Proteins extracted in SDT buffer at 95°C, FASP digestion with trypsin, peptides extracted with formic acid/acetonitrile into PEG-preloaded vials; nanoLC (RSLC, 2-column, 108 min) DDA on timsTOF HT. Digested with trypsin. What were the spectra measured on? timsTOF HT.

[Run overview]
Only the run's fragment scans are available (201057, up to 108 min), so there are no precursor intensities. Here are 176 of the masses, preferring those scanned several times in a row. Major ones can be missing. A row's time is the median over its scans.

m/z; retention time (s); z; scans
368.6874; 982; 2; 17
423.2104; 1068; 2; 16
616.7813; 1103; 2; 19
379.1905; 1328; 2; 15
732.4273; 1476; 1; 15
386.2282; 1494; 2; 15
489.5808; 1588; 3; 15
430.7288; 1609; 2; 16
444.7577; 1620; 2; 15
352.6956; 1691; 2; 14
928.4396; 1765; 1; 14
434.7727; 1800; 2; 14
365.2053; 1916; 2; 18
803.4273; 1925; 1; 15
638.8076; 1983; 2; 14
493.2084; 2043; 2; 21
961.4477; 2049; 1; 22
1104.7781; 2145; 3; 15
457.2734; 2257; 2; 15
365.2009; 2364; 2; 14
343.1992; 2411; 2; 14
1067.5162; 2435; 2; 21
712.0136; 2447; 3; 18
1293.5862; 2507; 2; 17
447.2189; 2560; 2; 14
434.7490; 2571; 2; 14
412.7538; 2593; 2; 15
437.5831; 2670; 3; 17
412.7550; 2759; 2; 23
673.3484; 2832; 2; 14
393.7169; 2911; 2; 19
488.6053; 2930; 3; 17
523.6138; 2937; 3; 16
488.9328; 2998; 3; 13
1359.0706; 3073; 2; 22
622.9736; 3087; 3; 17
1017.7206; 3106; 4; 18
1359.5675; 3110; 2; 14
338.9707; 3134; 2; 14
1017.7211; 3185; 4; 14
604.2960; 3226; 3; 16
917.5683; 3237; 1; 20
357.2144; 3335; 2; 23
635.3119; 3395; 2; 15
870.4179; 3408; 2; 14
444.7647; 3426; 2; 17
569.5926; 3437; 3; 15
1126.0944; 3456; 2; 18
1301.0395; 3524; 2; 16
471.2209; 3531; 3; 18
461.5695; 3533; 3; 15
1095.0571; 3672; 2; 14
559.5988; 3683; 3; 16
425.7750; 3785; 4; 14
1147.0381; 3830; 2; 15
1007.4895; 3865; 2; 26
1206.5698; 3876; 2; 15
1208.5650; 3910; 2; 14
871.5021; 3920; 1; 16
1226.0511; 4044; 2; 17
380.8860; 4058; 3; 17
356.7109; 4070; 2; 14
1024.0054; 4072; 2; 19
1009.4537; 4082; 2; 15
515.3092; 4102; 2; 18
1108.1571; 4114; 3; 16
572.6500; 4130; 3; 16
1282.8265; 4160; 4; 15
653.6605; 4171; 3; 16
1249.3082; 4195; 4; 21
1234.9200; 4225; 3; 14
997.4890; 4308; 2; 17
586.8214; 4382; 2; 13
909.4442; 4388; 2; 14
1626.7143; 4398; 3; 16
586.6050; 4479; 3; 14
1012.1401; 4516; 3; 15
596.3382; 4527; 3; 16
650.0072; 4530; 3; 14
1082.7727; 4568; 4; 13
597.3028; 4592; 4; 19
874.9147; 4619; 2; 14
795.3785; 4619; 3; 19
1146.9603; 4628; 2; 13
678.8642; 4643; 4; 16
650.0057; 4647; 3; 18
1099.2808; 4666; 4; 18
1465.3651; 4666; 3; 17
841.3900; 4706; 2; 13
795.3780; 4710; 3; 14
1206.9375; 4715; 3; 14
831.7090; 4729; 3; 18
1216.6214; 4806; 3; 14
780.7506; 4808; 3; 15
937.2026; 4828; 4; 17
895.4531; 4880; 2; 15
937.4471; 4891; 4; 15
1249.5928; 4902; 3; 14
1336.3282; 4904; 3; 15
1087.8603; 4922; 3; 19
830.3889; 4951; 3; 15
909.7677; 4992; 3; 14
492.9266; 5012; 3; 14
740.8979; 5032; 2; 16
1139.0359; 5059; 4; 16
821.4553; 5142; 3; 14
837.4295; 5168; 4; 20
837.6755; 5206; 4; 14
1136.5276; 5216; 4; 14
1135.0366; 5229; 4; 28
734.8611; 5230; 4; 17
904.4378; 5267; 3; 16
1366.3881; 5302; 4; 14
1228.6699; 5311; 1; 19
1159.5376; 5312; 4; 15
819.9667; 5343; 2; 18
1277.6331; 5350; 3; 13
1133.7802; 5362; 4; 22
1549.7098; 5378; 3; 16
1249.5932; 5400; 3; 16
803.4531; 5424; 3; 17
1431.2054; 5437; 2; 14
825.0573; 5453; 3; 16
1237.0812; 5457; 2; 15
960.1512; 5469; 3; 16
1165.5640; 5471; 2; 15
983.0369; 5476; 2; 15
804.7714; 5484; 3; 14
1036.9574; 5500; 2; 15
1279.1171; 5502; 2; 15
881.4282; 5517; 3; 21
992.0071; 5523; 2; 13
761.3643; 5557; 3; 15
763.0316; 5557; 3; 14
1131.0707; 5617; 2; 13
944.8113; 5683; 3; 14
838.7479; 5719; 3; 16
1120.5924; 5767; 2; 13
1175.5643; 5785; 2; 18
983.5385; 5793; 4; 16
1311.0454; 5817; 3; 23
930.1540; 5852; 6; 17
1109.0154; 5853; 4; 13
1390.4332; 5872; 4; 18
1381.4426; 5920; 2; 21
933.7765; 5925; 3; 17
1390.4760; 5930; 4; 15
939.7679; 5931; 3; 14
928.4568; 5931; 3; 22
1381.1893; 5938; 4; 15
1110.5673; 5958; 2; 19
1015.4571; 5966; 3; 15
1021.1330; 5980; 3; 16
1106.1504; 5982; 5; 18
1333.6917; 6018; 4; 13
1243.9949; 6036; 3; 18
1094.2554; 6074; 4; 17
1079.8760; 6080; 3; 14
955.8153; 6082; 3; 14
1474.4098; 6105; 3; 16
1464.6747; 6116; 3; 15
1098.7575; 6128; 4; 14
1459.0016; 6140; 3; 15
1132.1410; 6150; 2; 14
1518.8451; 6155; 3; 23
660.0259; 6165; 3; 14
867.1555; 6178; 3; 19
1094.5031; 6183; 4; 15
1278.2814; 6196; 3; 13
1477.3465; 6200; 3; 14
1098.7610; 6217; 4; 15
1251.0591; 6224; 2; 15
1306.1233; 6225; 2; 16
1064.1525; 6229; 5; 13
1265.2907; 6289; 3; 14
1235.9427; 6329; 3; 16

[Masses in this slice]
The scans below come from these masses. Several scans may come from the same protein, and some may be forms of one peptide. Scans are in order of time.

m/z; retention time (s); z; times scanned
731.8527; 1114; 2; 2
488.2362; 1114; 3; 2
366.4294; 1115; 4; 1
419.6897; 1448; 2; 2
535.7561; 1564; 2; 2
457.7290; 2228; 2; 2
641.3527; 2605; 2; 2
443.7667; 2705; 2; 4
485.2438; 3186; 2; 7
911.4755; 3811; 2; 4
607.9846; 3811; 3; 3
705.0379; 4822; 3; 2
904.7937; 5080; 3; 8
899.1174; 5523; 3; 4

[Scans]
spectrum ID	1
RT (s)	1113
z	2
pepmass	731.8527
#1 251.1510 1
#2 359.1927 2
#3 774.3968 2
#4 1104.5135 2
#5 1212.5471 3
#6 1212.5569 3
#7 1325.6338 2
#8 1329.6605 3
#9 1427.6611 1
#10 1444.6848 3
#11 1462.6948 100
Peak annotations: 1462.6948 precursor; 1329.6605 b12; 1212.5471 y11; 1325.6338 y12; 774.3968 y7; 359.1927 y3; 1104.5135 b10; 251.1510 b2
Peptide: HLHDADTGEKPKD - fairly confident

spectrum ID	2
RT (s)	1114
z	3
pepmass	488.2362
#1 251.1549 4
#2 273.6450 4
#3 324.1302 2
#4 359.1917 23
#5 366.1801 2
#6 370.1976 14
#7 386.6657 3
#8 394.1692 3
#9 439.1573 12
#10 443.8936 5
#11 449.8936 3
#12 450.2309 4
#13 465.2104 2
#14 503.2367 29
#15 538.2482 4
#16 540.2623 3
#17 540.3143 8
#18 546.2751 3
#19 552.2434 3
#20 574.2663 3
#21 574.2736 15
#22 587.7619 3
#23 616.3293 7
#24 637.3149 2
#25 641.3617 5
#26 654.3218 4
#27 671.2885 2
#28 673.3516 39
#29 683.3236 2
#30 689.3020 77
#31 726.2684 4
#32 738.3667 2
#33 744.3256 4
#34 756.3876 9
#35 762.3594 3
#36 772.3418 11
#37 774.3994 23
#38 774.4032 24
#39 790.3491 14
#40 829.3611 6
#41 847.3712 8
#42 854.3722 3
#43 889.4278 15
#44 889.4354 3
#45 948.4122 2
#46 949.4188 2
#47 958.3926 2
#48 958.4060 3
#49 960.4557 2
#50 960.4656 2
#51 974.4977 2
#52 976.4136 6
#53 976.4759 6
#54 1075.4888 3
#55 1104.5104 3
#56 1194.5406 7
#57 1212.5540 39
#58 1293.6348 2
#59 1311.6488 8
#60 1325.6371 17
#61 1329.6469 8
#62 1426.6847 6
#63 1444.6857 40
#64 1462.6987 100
Same neutral mass as scan 1, at another charge and at about the same time. The peaks in common include scan 1's b10, b12, y3, y7, y11 and y12.
Peak annotations: 1462.6987 precursor; 689.3020 b6; 1212.5540 y11; 673.3516 y6; 503.2367 b4; 774.3994 y7; 359.1917 y3; 1325.6371 y12; 889.4278 y8; 574.2736 b5; 370.1976 b3-H2O; 790.3491 b7; 439.1573 internal-HDAD; 772.3418 b7-H2O; 756.3876 y7-H2O; 1329.6469 b12; 1311.6488 b12-H2O; 847.3712 b8; 1194.5406 y11-H2O; 616.3293 y5; 829.3611 b8-H2O; 976.4136 b9; 538.2482 y10++; 654.3218 y12-H2O++; 1075.4888 y10; 958.4060 b9-H2O; 762.3594 a7; 546.2751 a5; 1104.5104 b10; 960.4656 y9; 671.2885 b6-H2O; 366.1801 internal-LHD; 949.4188 a9 isotope; 948.4122 a9; 324.1302 internal-HDA
Peptide: HLHDADTGEKPKD - confident

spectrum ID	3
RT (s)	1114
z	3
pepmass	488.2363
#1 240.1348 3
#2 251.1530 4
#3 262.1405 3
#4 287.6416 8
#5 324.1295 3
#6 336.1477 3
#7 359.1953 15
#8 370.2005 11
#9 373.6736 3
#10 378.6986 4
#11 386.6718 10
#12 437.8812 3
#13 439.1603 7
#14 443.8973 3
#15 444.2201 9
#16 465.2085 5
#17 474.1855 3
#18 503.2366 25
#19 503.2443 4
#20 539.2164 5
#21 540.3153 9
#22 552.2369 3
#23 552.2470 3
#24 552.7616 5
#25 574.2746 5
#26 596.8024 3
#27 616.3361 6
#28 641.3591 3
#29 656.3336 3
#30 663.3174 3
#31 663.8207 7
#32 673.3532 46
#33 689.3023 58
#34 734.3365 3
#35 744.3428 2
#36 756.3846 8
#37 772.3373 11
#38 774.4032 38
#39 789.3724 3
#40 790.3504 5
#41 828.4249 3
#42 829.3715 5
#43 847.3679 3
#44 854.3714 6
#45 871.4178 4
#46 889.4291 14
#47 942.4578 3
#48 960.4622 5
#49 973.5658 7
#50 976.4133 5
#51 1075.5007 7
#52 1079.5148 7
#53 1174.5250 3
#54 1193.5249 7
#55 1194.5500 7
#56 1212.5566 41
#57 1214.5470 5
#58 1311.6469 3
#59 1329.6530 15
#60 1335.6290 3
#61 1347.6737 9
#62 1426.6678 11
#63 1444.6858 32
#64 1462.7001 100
Same precursor as scan 2 and at about the same time. The peaks in common include that scan's y3, y5, y6, y7, y8, y9, y10 and y11.
Peak annotations: 1462.7001 precursor; 689.3023 b6; 673.3532 y6; 1212.5566 y11; 774.4032 y7; 503.2366 b4; 359.1953 y3; 1329.6530 b12; 889.4291 y8; 772.3373 b7-H2O; 370.2005 b3-H2O; 386.6718 b7-H2O++; 756.3846 y7-H2O; 287.6416 b5++; 1075.5007 y10; 1194.5500 y11-H2O; 439.1603 internal-HDAD; 616.3361 y5; 976.4133 b9; 790.3504 b7; 960.4622 y9; 829.3715 b8-H2O; 574.2746 b5; 552.7616 b10++; 251.1530 b2; 378.6986 y7-H2O++; 871.4178 y8-H2O; 324.1295 internal-HDA; 942.4578 y9-H2O; 656.3336 y6-NH3; 1311.6469 b12-H2O; 262.1405 y2; 336.1477 b6-H2O++; 663.3174 y12++; 847.3679 b8
Peptide: HLHDADTGEKPKD - confident

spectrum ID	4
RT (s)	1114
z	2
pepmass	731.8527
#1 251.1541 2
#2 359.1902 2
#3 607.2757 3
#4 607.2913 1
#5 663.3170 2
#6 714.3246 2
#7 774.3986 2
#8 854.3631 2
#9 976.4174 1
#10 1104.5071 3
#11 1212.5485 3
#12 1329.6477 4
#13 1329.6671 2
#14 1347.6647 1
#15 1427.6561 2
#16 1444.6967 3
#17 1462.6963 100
The same precursor as scan 1 and at about the same time. Shared peaks include scan 1's b2, b10, b12, y3, y7 and y11.
Peak annotations: 1462.6963 precursor; 1329.6477 b12; 1212.5485 y11; 1104.5071 b10; 359.1902 y3; 774.3986 y7; 663.3170 y12++; 251.1541 b2; 976.4174 b9
Peptide: HLHDADTGEKPKD - fairly confident

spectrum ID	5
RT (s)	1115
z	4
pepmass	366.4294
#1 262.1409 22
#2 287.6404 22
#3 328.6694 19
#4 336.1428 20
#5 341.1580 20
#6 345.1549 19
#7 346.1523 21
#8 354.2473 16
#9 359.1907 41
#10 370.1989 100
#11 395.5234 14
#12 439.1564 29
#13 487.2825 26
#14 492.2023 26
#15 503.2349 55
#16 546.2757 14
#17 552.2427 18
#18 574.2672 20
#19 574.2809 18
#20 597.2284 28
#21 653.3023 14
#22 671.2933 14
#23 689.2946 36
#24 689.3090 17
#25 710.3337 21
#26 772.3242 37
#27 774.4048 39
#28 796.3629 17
Same neutral mass as scan 3, at another charge and at about the same time. Shared peaks include that scan's b4, b5, b5++, b6, y2, y3 and y7.
Peak annotations: 370.1989 b3-H2O; 503.2349 b4; 359.1907 y3; 774.4048 y7; 772.3242 b7-H2O; 689.2946 b6; 439.1564 internal-HDAD; 487.2825 y4; 262.1409 y2; 287.6404 b5++; 574.2672 b5; 336.1428 b6-H2O++; 328.6694 y6-NH3++; 345.1549 b6++; 354.2473 internal-KPK; 546.2757 a5; 671.2933 b6-H2O
Peptide: HLHDADTGEKPKD - confident

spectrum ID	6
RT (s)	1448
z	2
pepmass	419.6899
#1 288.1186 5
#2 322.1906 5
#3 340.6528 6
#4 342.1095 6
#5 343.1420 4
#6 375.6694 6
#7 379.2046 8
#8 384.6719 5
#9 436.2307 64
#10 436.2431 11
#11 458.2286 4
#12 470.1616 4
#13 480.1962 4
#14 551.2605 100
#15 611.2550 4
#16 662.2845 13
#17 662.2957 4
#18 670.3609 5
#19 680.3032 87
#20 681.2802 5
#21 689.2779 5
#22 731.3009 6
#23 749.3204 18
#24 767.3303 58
Peak annotations: 551.2605 y5; 680.3032 y6; 436.2307 y4; 767.3303 y7; 749.3204 y7-H2O; 662.2845 y6-H2O; 379.2046 y3; 340.6528 y6++; 322.1906 y2; 288.1186 b3
Peptide: ASEDGGFR - confident

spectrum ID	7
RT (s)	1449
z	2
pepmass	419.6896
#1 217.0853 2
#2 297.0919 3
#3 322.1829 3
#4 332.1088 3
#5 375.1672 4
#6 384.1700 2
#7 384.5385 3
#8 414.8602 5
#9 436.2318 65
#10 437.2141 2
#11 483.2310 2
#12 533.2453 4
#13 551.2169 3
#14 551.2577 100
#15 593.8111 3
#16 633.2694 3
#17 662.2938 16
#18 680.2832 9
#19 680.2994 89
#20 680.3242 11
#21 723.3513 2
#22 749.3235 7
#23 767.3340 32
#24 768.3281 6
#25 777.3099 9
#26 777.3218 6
The same precursor as scan 6 and at about the same time. The peaks in common include that scan's y2, y4, y5, y6 and y7.
Peak annotations: 551.2577 y5; 680.2994 y6; 436.2318 y4; 767.3340 y7; 662.2938 y6-H2O; 749.3235 y7-H2O; 375.1672 y7-H2O++; 533.2453 y5-H2O; 332.1088 internal-SED; 322.1829 y2; 384.1700 y7++
Peptide: ASEDGGFR - confident

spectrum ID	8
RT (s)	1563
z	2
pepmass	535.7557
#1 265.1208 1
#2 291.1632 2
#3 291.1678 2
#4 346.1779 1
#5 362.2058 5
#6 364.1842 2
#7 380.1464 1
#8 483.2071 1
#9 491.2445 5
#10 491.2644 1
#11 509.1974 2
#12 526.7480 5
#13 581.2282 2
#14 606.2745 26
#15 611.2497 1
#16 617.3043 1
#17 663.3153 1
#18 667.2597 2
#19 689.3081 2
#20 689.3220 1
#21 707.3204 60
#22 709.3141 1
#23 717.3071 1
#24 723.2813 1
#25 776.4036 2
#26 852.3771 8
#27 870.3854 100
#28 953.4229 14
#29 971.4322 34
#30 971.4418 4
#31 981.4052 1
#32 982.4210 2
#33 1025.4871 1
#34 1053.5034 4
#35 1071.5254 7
Peak annotations: 870.3854 y8; 707.3204 y7; 971.4322 y9; 606.2745 y6; 953.4229 y9-H2O; 852.3771 y8-H2O; 526.7480 precursor-H2O++; 491.2445 y5; 362.2058 y4; 291.1678 y3; 689.3081 y7-H2O; 364.1842 b3; 346.1779 b3-H2O; 265.1208 internal-TY; 380.1464 internal-YTD; 709.3141 b6
Peptide: VTYTDEASGK - confident

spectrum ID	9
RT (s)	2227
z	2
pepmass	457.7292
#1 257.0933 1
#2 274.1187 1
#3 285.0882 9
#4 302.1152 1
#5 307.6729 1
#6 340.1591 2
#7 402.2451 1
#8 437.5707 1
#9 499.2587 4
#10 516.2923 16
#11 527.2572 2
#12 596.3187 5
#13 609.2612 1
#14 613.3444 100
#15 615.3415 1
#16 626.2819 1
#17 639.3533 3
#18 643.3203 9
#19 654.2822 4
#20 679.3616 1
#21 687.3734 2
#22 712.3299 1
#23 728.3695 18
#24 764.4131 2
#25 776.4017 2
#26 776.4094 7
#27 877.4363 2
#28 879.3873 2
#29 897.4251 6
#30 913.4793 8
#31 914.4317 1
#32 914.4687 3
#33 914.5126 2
Peak annotations: 613.3444 y5; 728.3695 y6; 516.2923 y4; 596.3187 y5-NH3; 499.2587 y4-NH3; 302.1152 b2; 274.1187 a2; 402.2451 y3
Peptide: WDPNQVR - confident

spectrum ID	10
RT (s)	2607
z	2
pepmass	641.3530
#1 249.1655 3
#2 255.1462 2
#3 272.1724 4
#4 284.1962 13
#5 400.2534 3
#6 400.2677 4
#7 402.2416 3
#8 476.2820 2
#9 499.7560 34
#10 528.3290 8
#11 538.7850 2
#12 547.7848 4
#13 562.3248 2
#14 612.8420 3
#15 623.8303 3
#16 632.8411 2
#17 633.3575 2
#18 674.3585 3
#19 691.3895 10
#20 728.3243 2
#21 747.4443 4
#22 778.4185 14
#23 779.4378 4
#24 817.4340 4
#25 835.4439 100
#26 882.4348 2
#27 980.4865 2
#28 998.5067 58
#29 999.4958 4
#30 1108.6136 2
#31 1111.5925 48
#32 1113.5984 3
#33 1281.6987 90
Peak annotations: 835.4439 y7; 1281.6987 precursor; 998.5067 y8; 1111.5925 y9; 499.7560 y8++; 778.4185 y6; 284.1962 b3; 691.3895 y5; 528.3290 y4; 272.1724 y2; 547.7848 y9-NH3++; 400.2677 y3; 817.4340 y7-H2O; 612.8420 y10++; 674.3585 y5-NH3; 632.8411 precursor-NH3++; 255.1462 y2-NH3; 882.4348 b8
Peptide: GLLYGSYQKPR - confident

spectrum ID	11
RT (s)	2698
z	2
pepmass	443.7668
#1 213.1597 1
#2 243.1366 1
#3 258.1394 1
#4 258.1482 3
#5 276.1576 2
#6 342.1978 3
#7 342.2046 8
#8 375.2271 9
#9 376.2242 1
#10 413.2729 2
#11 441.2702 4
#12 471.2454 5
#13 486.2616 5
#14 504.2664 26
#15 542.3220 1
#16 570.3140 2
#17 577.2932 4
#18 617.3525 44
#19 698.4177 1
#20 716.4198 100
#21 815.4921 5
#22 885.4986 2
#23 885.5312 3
Peak annotations: 716.4198 y6; 617.3525 y5; 504.2664 y4; 375.2271 y3; 342.2046 internal-VIE; 486.2616 y4-H2O; 815.4921 y7; 471.2454 internal-IEVE; 441.2702 internal-VVIE; 258.1482 y2-H2O; 276.1576 y2; 698.4177 y6-H2O; 213.1597 internal-VI; 243.1366 internal-IE
Peptide: AVVIEVEK - confident

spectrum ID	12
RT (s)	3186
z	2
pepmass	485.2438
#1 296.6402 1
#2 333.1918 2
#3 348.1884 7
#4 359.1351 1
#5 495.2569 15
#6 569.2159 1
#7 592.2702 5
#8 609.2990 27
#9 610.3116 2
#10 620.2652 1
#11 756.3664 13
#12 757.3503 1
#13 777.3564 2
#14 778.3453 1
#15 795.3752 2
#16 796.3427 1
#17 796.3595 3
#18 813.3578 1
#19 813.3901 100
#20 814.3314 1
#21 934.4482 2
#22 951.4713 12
Peak annotations: 813.3901 y8; 609.2990 y6; 495.2569 y5; 756.3664 y7; 348.1884 y4; 592.2702 y6-NH3; 796.3595 y8-NH3; 795.3752 y8-H2O; 296.6402 y6-NH3++
Peptide: GVGFNFGGSK - confident

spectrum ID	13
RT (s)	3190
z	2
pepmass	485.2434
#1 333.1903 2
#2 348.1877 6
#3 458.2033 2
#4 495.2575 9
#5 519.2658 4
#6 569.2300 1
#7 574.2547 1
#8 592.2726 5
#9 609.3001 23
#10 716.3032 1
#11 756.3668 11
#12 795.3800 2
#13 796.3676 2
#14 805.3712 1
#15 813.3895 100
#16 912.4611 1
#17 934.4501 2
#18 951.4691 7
The same precursor as scan 12 and at about the same time. Shared peaks include that scan's y4, y5, y6, y7 and y8.
Peak annotations: 813.3895 y8; 609.3001 y6; 756.3668 y7; 495.2575 y5; 348.1877 y4; 592.2726 y6-NH3; 458.2033 b5-NH3; 795.3800 y8-H2O; 796.3676 y8-NH3; 912.4611 y9; 805.3712 b9-H2O
Peptide: GVGFNFGGSK - confident

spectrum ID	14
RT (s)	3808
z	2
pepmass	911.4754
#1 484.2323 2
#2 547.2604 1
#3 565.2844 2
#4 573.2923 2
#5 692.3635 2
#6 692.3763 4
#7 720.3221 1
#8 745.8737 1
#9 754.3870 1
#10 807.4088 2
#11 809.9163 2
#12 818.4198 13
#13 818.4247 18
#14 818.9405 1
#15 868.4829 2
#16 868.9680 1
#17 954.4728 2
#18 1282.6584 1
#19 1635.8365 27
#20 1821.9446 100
Peak annotations: 1821.9446 precursor; 1635.8365 y14; 818.4247 y14++; 692.3763 y5; 807.4088 y6; 954.4728 y7; 809.9163 y14-NH3++; 868.4829 b9; 547.2604 y4-NH3
Peptide: SVPGTVEVVFDKPEYR - fairly confident

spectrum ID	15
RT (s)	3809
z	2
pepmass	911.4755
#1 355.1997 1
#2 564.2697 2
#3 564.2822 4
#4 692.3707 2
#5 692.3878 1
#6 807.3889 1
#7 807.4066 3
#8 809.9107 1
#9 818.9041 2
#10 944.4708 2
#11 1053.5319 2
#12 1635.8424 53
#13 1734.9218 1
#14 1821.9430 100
The same precursor as scan 14 and at about the same time. Shared peaks include that scan's y5, y6 and y14.
Peak annotations: 1821.9430 precursor; 1635.8424 y14; 564.2822 y4; 807.4066 y6; 692.3707 y5; 1053.5319 y8; 809.9107 y14-NH3++; 1734.9218 y15; 355.1997 internal-KPE
Peptide: SVPGTVEVVFDKPEYR - fairly confident

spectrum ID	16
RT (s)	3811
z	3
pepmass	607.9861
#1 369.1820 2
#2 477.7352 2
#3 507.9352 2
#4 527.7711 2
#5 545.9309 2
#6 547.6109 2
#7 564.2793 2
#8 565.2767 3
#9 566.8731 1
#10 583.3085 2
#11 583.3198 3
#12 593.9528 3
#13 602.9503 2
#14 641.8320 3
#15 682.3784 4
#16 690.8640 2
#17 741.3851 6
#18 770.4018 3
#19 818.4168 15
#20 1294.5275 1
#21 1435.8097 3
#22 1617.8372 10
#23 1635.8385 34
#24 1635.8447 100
Peak annotations: 1635.8385 y14; 818.4168 y14++; 1617.8372 y14-H2O; 741.3851 y12++; 690.8640 y11++; 583.3085 internal-PGTVEV; 477.7352 y7++; 564.2793 y4
Peptide: SVPGTVEVVFDKPEYR - fairly confident

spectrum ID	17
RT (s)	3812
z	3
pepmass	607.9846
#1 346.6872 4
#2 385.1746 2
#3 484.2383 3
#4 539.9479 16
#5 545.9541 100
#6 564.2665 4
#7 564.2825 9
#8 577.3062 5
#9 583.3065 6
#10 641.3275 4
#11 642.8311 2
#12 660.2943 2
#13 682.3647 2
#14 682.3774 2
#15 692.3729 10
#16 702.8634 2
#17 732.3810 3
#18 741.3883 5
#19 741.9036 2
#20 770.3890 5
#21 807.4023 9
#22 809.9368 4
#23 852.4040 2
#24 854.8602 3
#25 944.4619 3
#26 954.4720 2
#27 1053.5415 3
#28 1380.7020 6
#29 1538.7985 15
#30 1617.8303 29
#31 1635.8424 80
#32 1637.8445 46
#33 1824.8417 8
Same neutral mass as scan 14, at another charge and at about the same time. Recurring here: that scan's y5, y6, y7 and y14.
Peak annotations: 545.9541 y14+++; 1635.8424 y14; 1617.8303 y14-H2O; 1538.7985 y13; 692.3729 y5; 564.2825 y4; 807.4023 y6; 1380.7020 y11; 583.3065 internal-PGTVEV; 741.3883 y12++; 641.3275 y10++; 346.6872 y5++; 1053.5415 y8; 732.3810 y12-H2O++; 484.2383 internal-PGTVE; 954.4720 y7
Peptide: SVPGTVEVVFDKPEYR - confident

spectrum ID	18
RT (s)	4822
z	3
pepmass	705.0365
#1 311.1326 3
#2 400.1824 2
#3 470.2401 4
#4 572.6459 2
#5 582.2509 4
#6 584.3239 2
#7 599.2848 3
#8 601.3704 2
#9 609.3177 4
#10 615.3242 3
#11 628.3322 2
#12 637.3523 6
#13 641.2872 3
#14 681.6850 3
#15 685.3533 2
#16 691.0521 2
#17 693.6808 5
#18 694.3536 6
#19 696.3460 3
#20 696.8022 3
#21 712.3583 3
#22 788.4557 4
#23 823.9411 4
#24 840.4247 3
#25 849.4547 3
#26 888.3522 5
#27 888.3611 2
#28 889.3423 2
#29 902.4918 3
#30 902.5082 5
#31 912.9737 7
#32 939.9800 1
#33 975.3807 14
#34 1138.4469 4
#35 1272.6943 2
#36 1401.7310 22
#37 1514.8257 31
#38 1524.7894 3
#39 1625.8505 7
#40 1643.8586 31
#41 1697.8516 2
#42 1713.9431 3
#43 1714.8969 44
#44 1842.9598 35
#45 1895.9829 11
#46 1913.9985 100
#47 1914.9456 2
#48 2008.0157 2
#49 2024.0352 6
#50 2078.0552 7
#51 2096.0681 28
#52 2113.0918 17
Peak annotations: 1913.9985 y17; 1714.8969 y15; 1842.9598 y16; 1643.8586 y14; 1514.8257 y13; 1401.7310 y12; 2113.0918 precursor; 1895.9829 y17-H2O; 1625.8505 y14-H2O; 912.9737 y16-H2O++; 694.3536 b7-H2O; 2024.0352 y18-H2O; 902.5082 y8; 582.2509 b6-NH3; 470.2401 b5; 788.4557 y7; 849.4547 y15-NH3++; 712.3583 b7; 599.2848 b6; 1272.6943 y11; 400.1824 internal-AQAE; 628.3322 y11-NH3++; 1697.8516 y15-NH3
Peptide: AQAQAEIEQELNSVKDALR - confident

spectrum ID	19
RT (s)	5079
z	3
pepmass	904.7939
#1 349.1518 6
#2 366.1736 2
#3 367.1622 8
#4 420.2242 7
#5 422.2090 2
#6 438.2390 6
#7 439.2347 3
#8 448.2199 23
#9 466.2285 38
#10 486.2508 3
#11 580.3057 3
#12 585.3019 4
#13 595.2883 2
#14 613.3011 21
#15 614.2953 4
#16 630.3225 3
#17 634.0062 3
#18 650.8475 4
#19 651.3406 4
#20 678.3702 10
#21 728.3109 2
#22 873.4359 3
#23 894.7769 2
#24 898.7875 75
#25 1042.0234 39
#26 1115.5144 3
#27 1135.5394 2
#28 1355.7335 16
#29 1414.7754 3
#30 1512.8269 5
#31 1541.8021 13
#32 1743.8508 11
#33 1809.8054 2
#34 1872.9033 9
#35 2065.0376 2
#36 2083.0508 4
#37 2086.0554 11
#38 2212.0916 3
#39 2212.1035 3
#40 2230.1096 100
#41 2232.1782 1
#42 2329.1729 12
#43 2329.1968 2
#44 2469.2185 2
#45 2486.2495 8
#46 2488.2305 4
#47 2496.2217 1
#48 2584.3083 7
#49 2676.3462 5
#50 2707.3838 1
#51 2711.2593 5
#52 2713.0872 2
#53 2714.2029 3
Peak annotations: 2230.1096 y21; 898.7875 precursor-H2O+++; 1042.0234 y20++; 466.2285 b5-NH3; 613.3011 b6-NH3; 1355.7335 y13; 1541.8021 y15; 2329.1729 y22; 1743.8508 y17; 678.3702 y13++; 1872.9033 y18; 367.1622 b4-NH3; 2584.3083 y25; 2083.0508 y20; 2212.0916 y21-H2O; 580.3057 y11++; 630.3225 b6; 2065.0376 y20-H2O; 366.1736 b4-H2O; 2469.2185 y24-H2O
Peptide: QPGTVFPLESDGEPVHDFASLGLTAK - fairly confident

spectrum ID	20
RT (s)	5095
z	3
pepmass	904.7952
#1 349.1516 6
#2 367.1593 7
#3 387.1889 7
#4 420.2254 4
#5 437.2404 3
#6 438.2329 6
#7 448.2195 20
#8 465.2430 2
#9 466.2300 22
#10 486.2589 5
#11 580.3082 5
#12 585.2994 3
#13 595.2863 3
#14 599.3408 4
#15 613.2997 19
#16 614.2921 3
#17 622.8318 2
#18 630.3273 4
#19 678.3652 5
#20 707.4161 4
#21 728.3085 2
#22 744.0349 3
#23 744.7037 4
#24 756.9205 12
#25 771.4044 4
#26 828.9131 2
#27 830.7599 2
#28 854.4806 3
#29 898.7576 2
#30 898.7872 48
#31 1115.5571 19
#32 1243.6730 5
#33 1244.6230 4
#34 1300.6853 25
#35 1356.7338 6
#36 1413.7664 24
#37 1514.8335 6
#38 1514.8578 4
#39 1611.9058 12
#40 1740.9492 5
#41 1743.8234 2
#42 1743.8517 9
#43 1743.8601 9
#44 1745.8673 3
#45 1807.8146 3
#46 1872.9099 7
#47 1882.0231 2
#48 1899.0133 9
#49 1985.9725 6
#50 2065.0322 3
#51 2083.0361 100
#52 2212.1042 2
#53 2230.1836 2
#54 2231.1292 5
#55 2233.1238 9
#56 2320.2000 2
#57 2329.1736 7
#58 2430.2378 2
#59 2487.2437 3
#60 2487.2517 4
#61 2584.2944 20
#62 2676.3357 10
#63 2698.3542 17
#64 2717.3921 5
Same precursor as scan 19 and at about the same time. Recurring here: that scan's b6, y11++, y13++, y17, y18, y20, y22 and y25.
Peak annotations: 2083.0361 y20; 898.7872 precursor-H2O+++; 466.2300 b5-NH3; 2584.2944 y25; 613.2997 b6-NH3; 1115.5571 y21++; 1743.8517 y17; 2329.1736 y22; 367.1593 b4-NH3; 1872.9099 y18; 1985.9725 y19; 678.3652 y13++; 580.3082 y11++; 630.3273 b6; 771.4044 y15++; 2487.2437 y24; 2065.0322 y20-H2O; 465.2430 b5-H2O; 828.9131 y16++; 2212.1042 y21-H2O; 2430.2378 y23
Peptide: QPGTVFPLESDGEPVHDFASLGLTAK - confident

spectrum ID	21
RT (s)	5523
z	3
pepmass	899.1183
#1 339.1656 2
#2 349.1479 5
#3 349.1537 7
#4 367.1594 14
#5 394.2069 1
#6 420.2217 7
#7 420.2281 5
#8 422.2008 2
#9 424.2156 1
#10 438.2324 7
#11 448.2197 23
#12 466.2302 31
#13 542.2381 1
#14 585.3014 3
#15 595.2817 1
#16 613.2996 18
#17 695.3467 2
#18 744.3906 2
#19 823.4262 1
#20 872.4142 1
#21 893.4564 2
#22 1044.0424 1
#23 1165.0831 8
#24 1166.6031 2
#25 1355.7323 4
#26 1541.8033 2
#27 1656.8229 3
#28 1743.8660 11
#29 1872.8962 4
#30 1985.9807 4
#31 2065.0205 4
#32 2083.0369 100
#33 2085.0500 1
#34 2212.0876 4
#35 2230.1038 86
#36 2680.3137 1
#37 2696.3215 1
Compared with scan 19, this peptide measures about 17.03 Da lighter. Shared peaks include scan 19's y13, y15, y17, y18, y20 and y21. Moved by the same mass: that scan's b6 to 613.2996.
Peak annotations: 2083.0369 y20; 2230.1038 y21; 466.2302 b5; 448.2197 b5-H2O; 613.2996 b6; 367.1594 b4; 1743.8660 y17; 1165.0831 y22++; 438.2324 a5; 349.1479 b4-H2O; 1872.8962 y18; 1985.9807 y19; 2212.0876 y21-H2O; 1355.7323 y13; 2065.0205 y20-H2O; 1656.8229 y16; 585.3014 a6; 1541.8033 y15; 339.1656 a4; 823.4262 b8; 595.2817 b6-H2O
Peptide: (-17.03)-QPGTVFPLESDGEPVHDFASLGLTAK - fairly confident

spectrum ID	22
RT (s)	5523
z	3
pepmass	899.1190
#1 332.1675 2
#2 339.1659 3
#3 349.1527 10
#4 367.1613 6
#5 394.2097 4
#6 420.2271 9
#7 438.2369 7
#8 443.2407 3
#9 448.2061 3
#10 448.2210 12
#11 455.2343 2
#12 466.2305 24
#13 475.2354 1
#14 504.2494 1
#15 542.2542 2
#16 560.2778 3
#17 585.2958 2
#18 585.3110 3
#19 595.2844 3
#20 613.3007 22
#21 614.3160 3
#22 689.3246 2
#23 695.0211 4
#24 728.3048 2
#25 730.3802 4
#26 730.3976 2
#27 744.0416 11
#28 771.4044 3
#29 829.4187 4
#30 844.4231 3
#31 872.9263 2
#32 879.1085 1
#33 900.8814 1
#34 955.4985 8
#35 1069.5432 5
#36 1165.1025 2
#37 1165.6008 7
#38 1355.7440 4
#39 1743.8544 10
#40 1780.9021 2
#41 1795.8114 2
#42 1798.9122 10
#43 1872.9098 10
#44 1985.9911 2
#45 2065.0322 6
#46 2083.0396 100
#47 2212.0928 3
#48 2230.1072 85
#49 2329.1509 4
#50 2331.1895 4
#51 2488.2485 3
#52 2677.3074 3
Same precursor as scan 21 and at about the same time. Shared peaks include that scan's b6, y13, y17, y18, y19, y20, y21 and y22++.
Peak annotations: 2083.0396 y20; 2230.1072 y21; 466.2305 b5; 613.3007 b6; 448.2210 b5-H2O; 1743.8544 y17; 1872.9098 y18; 349.1527 b4-H2O; 438.2369 a5; 367.1613 b4; 2065.0322 y20-H2O; 1355.7440 y13; 2329.1509 y22; 339.1659 a4; 771.4044 y15++; 595.2844 b6-H2O; 2212.0928 y21-H2O; 1165.1025 y22++; 1985.9911 y19
Peptide: (-17.03)-QPGTVFPLESDGEPVHDFASLGLTAK - fairly confident

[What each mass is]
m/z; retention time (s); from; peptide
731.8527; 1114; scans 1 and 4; HLHDADTGEKPKD
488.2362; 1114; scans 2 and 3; HLHDADTGEKPKD
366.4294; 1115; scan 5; HLHDADTGEKPKD
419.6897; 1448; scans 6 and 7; ASEDGGFR
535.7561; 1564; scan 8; VTYTDEASGK
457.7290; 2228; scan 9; WDPNQVR
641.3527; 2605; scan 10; GLLYGSYQKPR
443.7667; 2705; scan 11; AVVIEVEK
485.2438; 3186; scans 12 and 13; GVGFNFGGSK
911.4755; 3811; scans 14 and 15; SVPGTVEVVFDKPEYR
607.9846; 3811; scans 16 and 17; SVPGTVEVVFDKPEYR
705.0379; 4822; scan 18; AQAQAEIEQELNSVKDALR
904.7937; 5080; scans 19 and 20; QPGTVFPLESDGEPVHDFASLGLTAK
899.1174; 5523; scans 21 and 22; (-17.03)-QPGTVFPLESDGEPVHDFASLGLTAK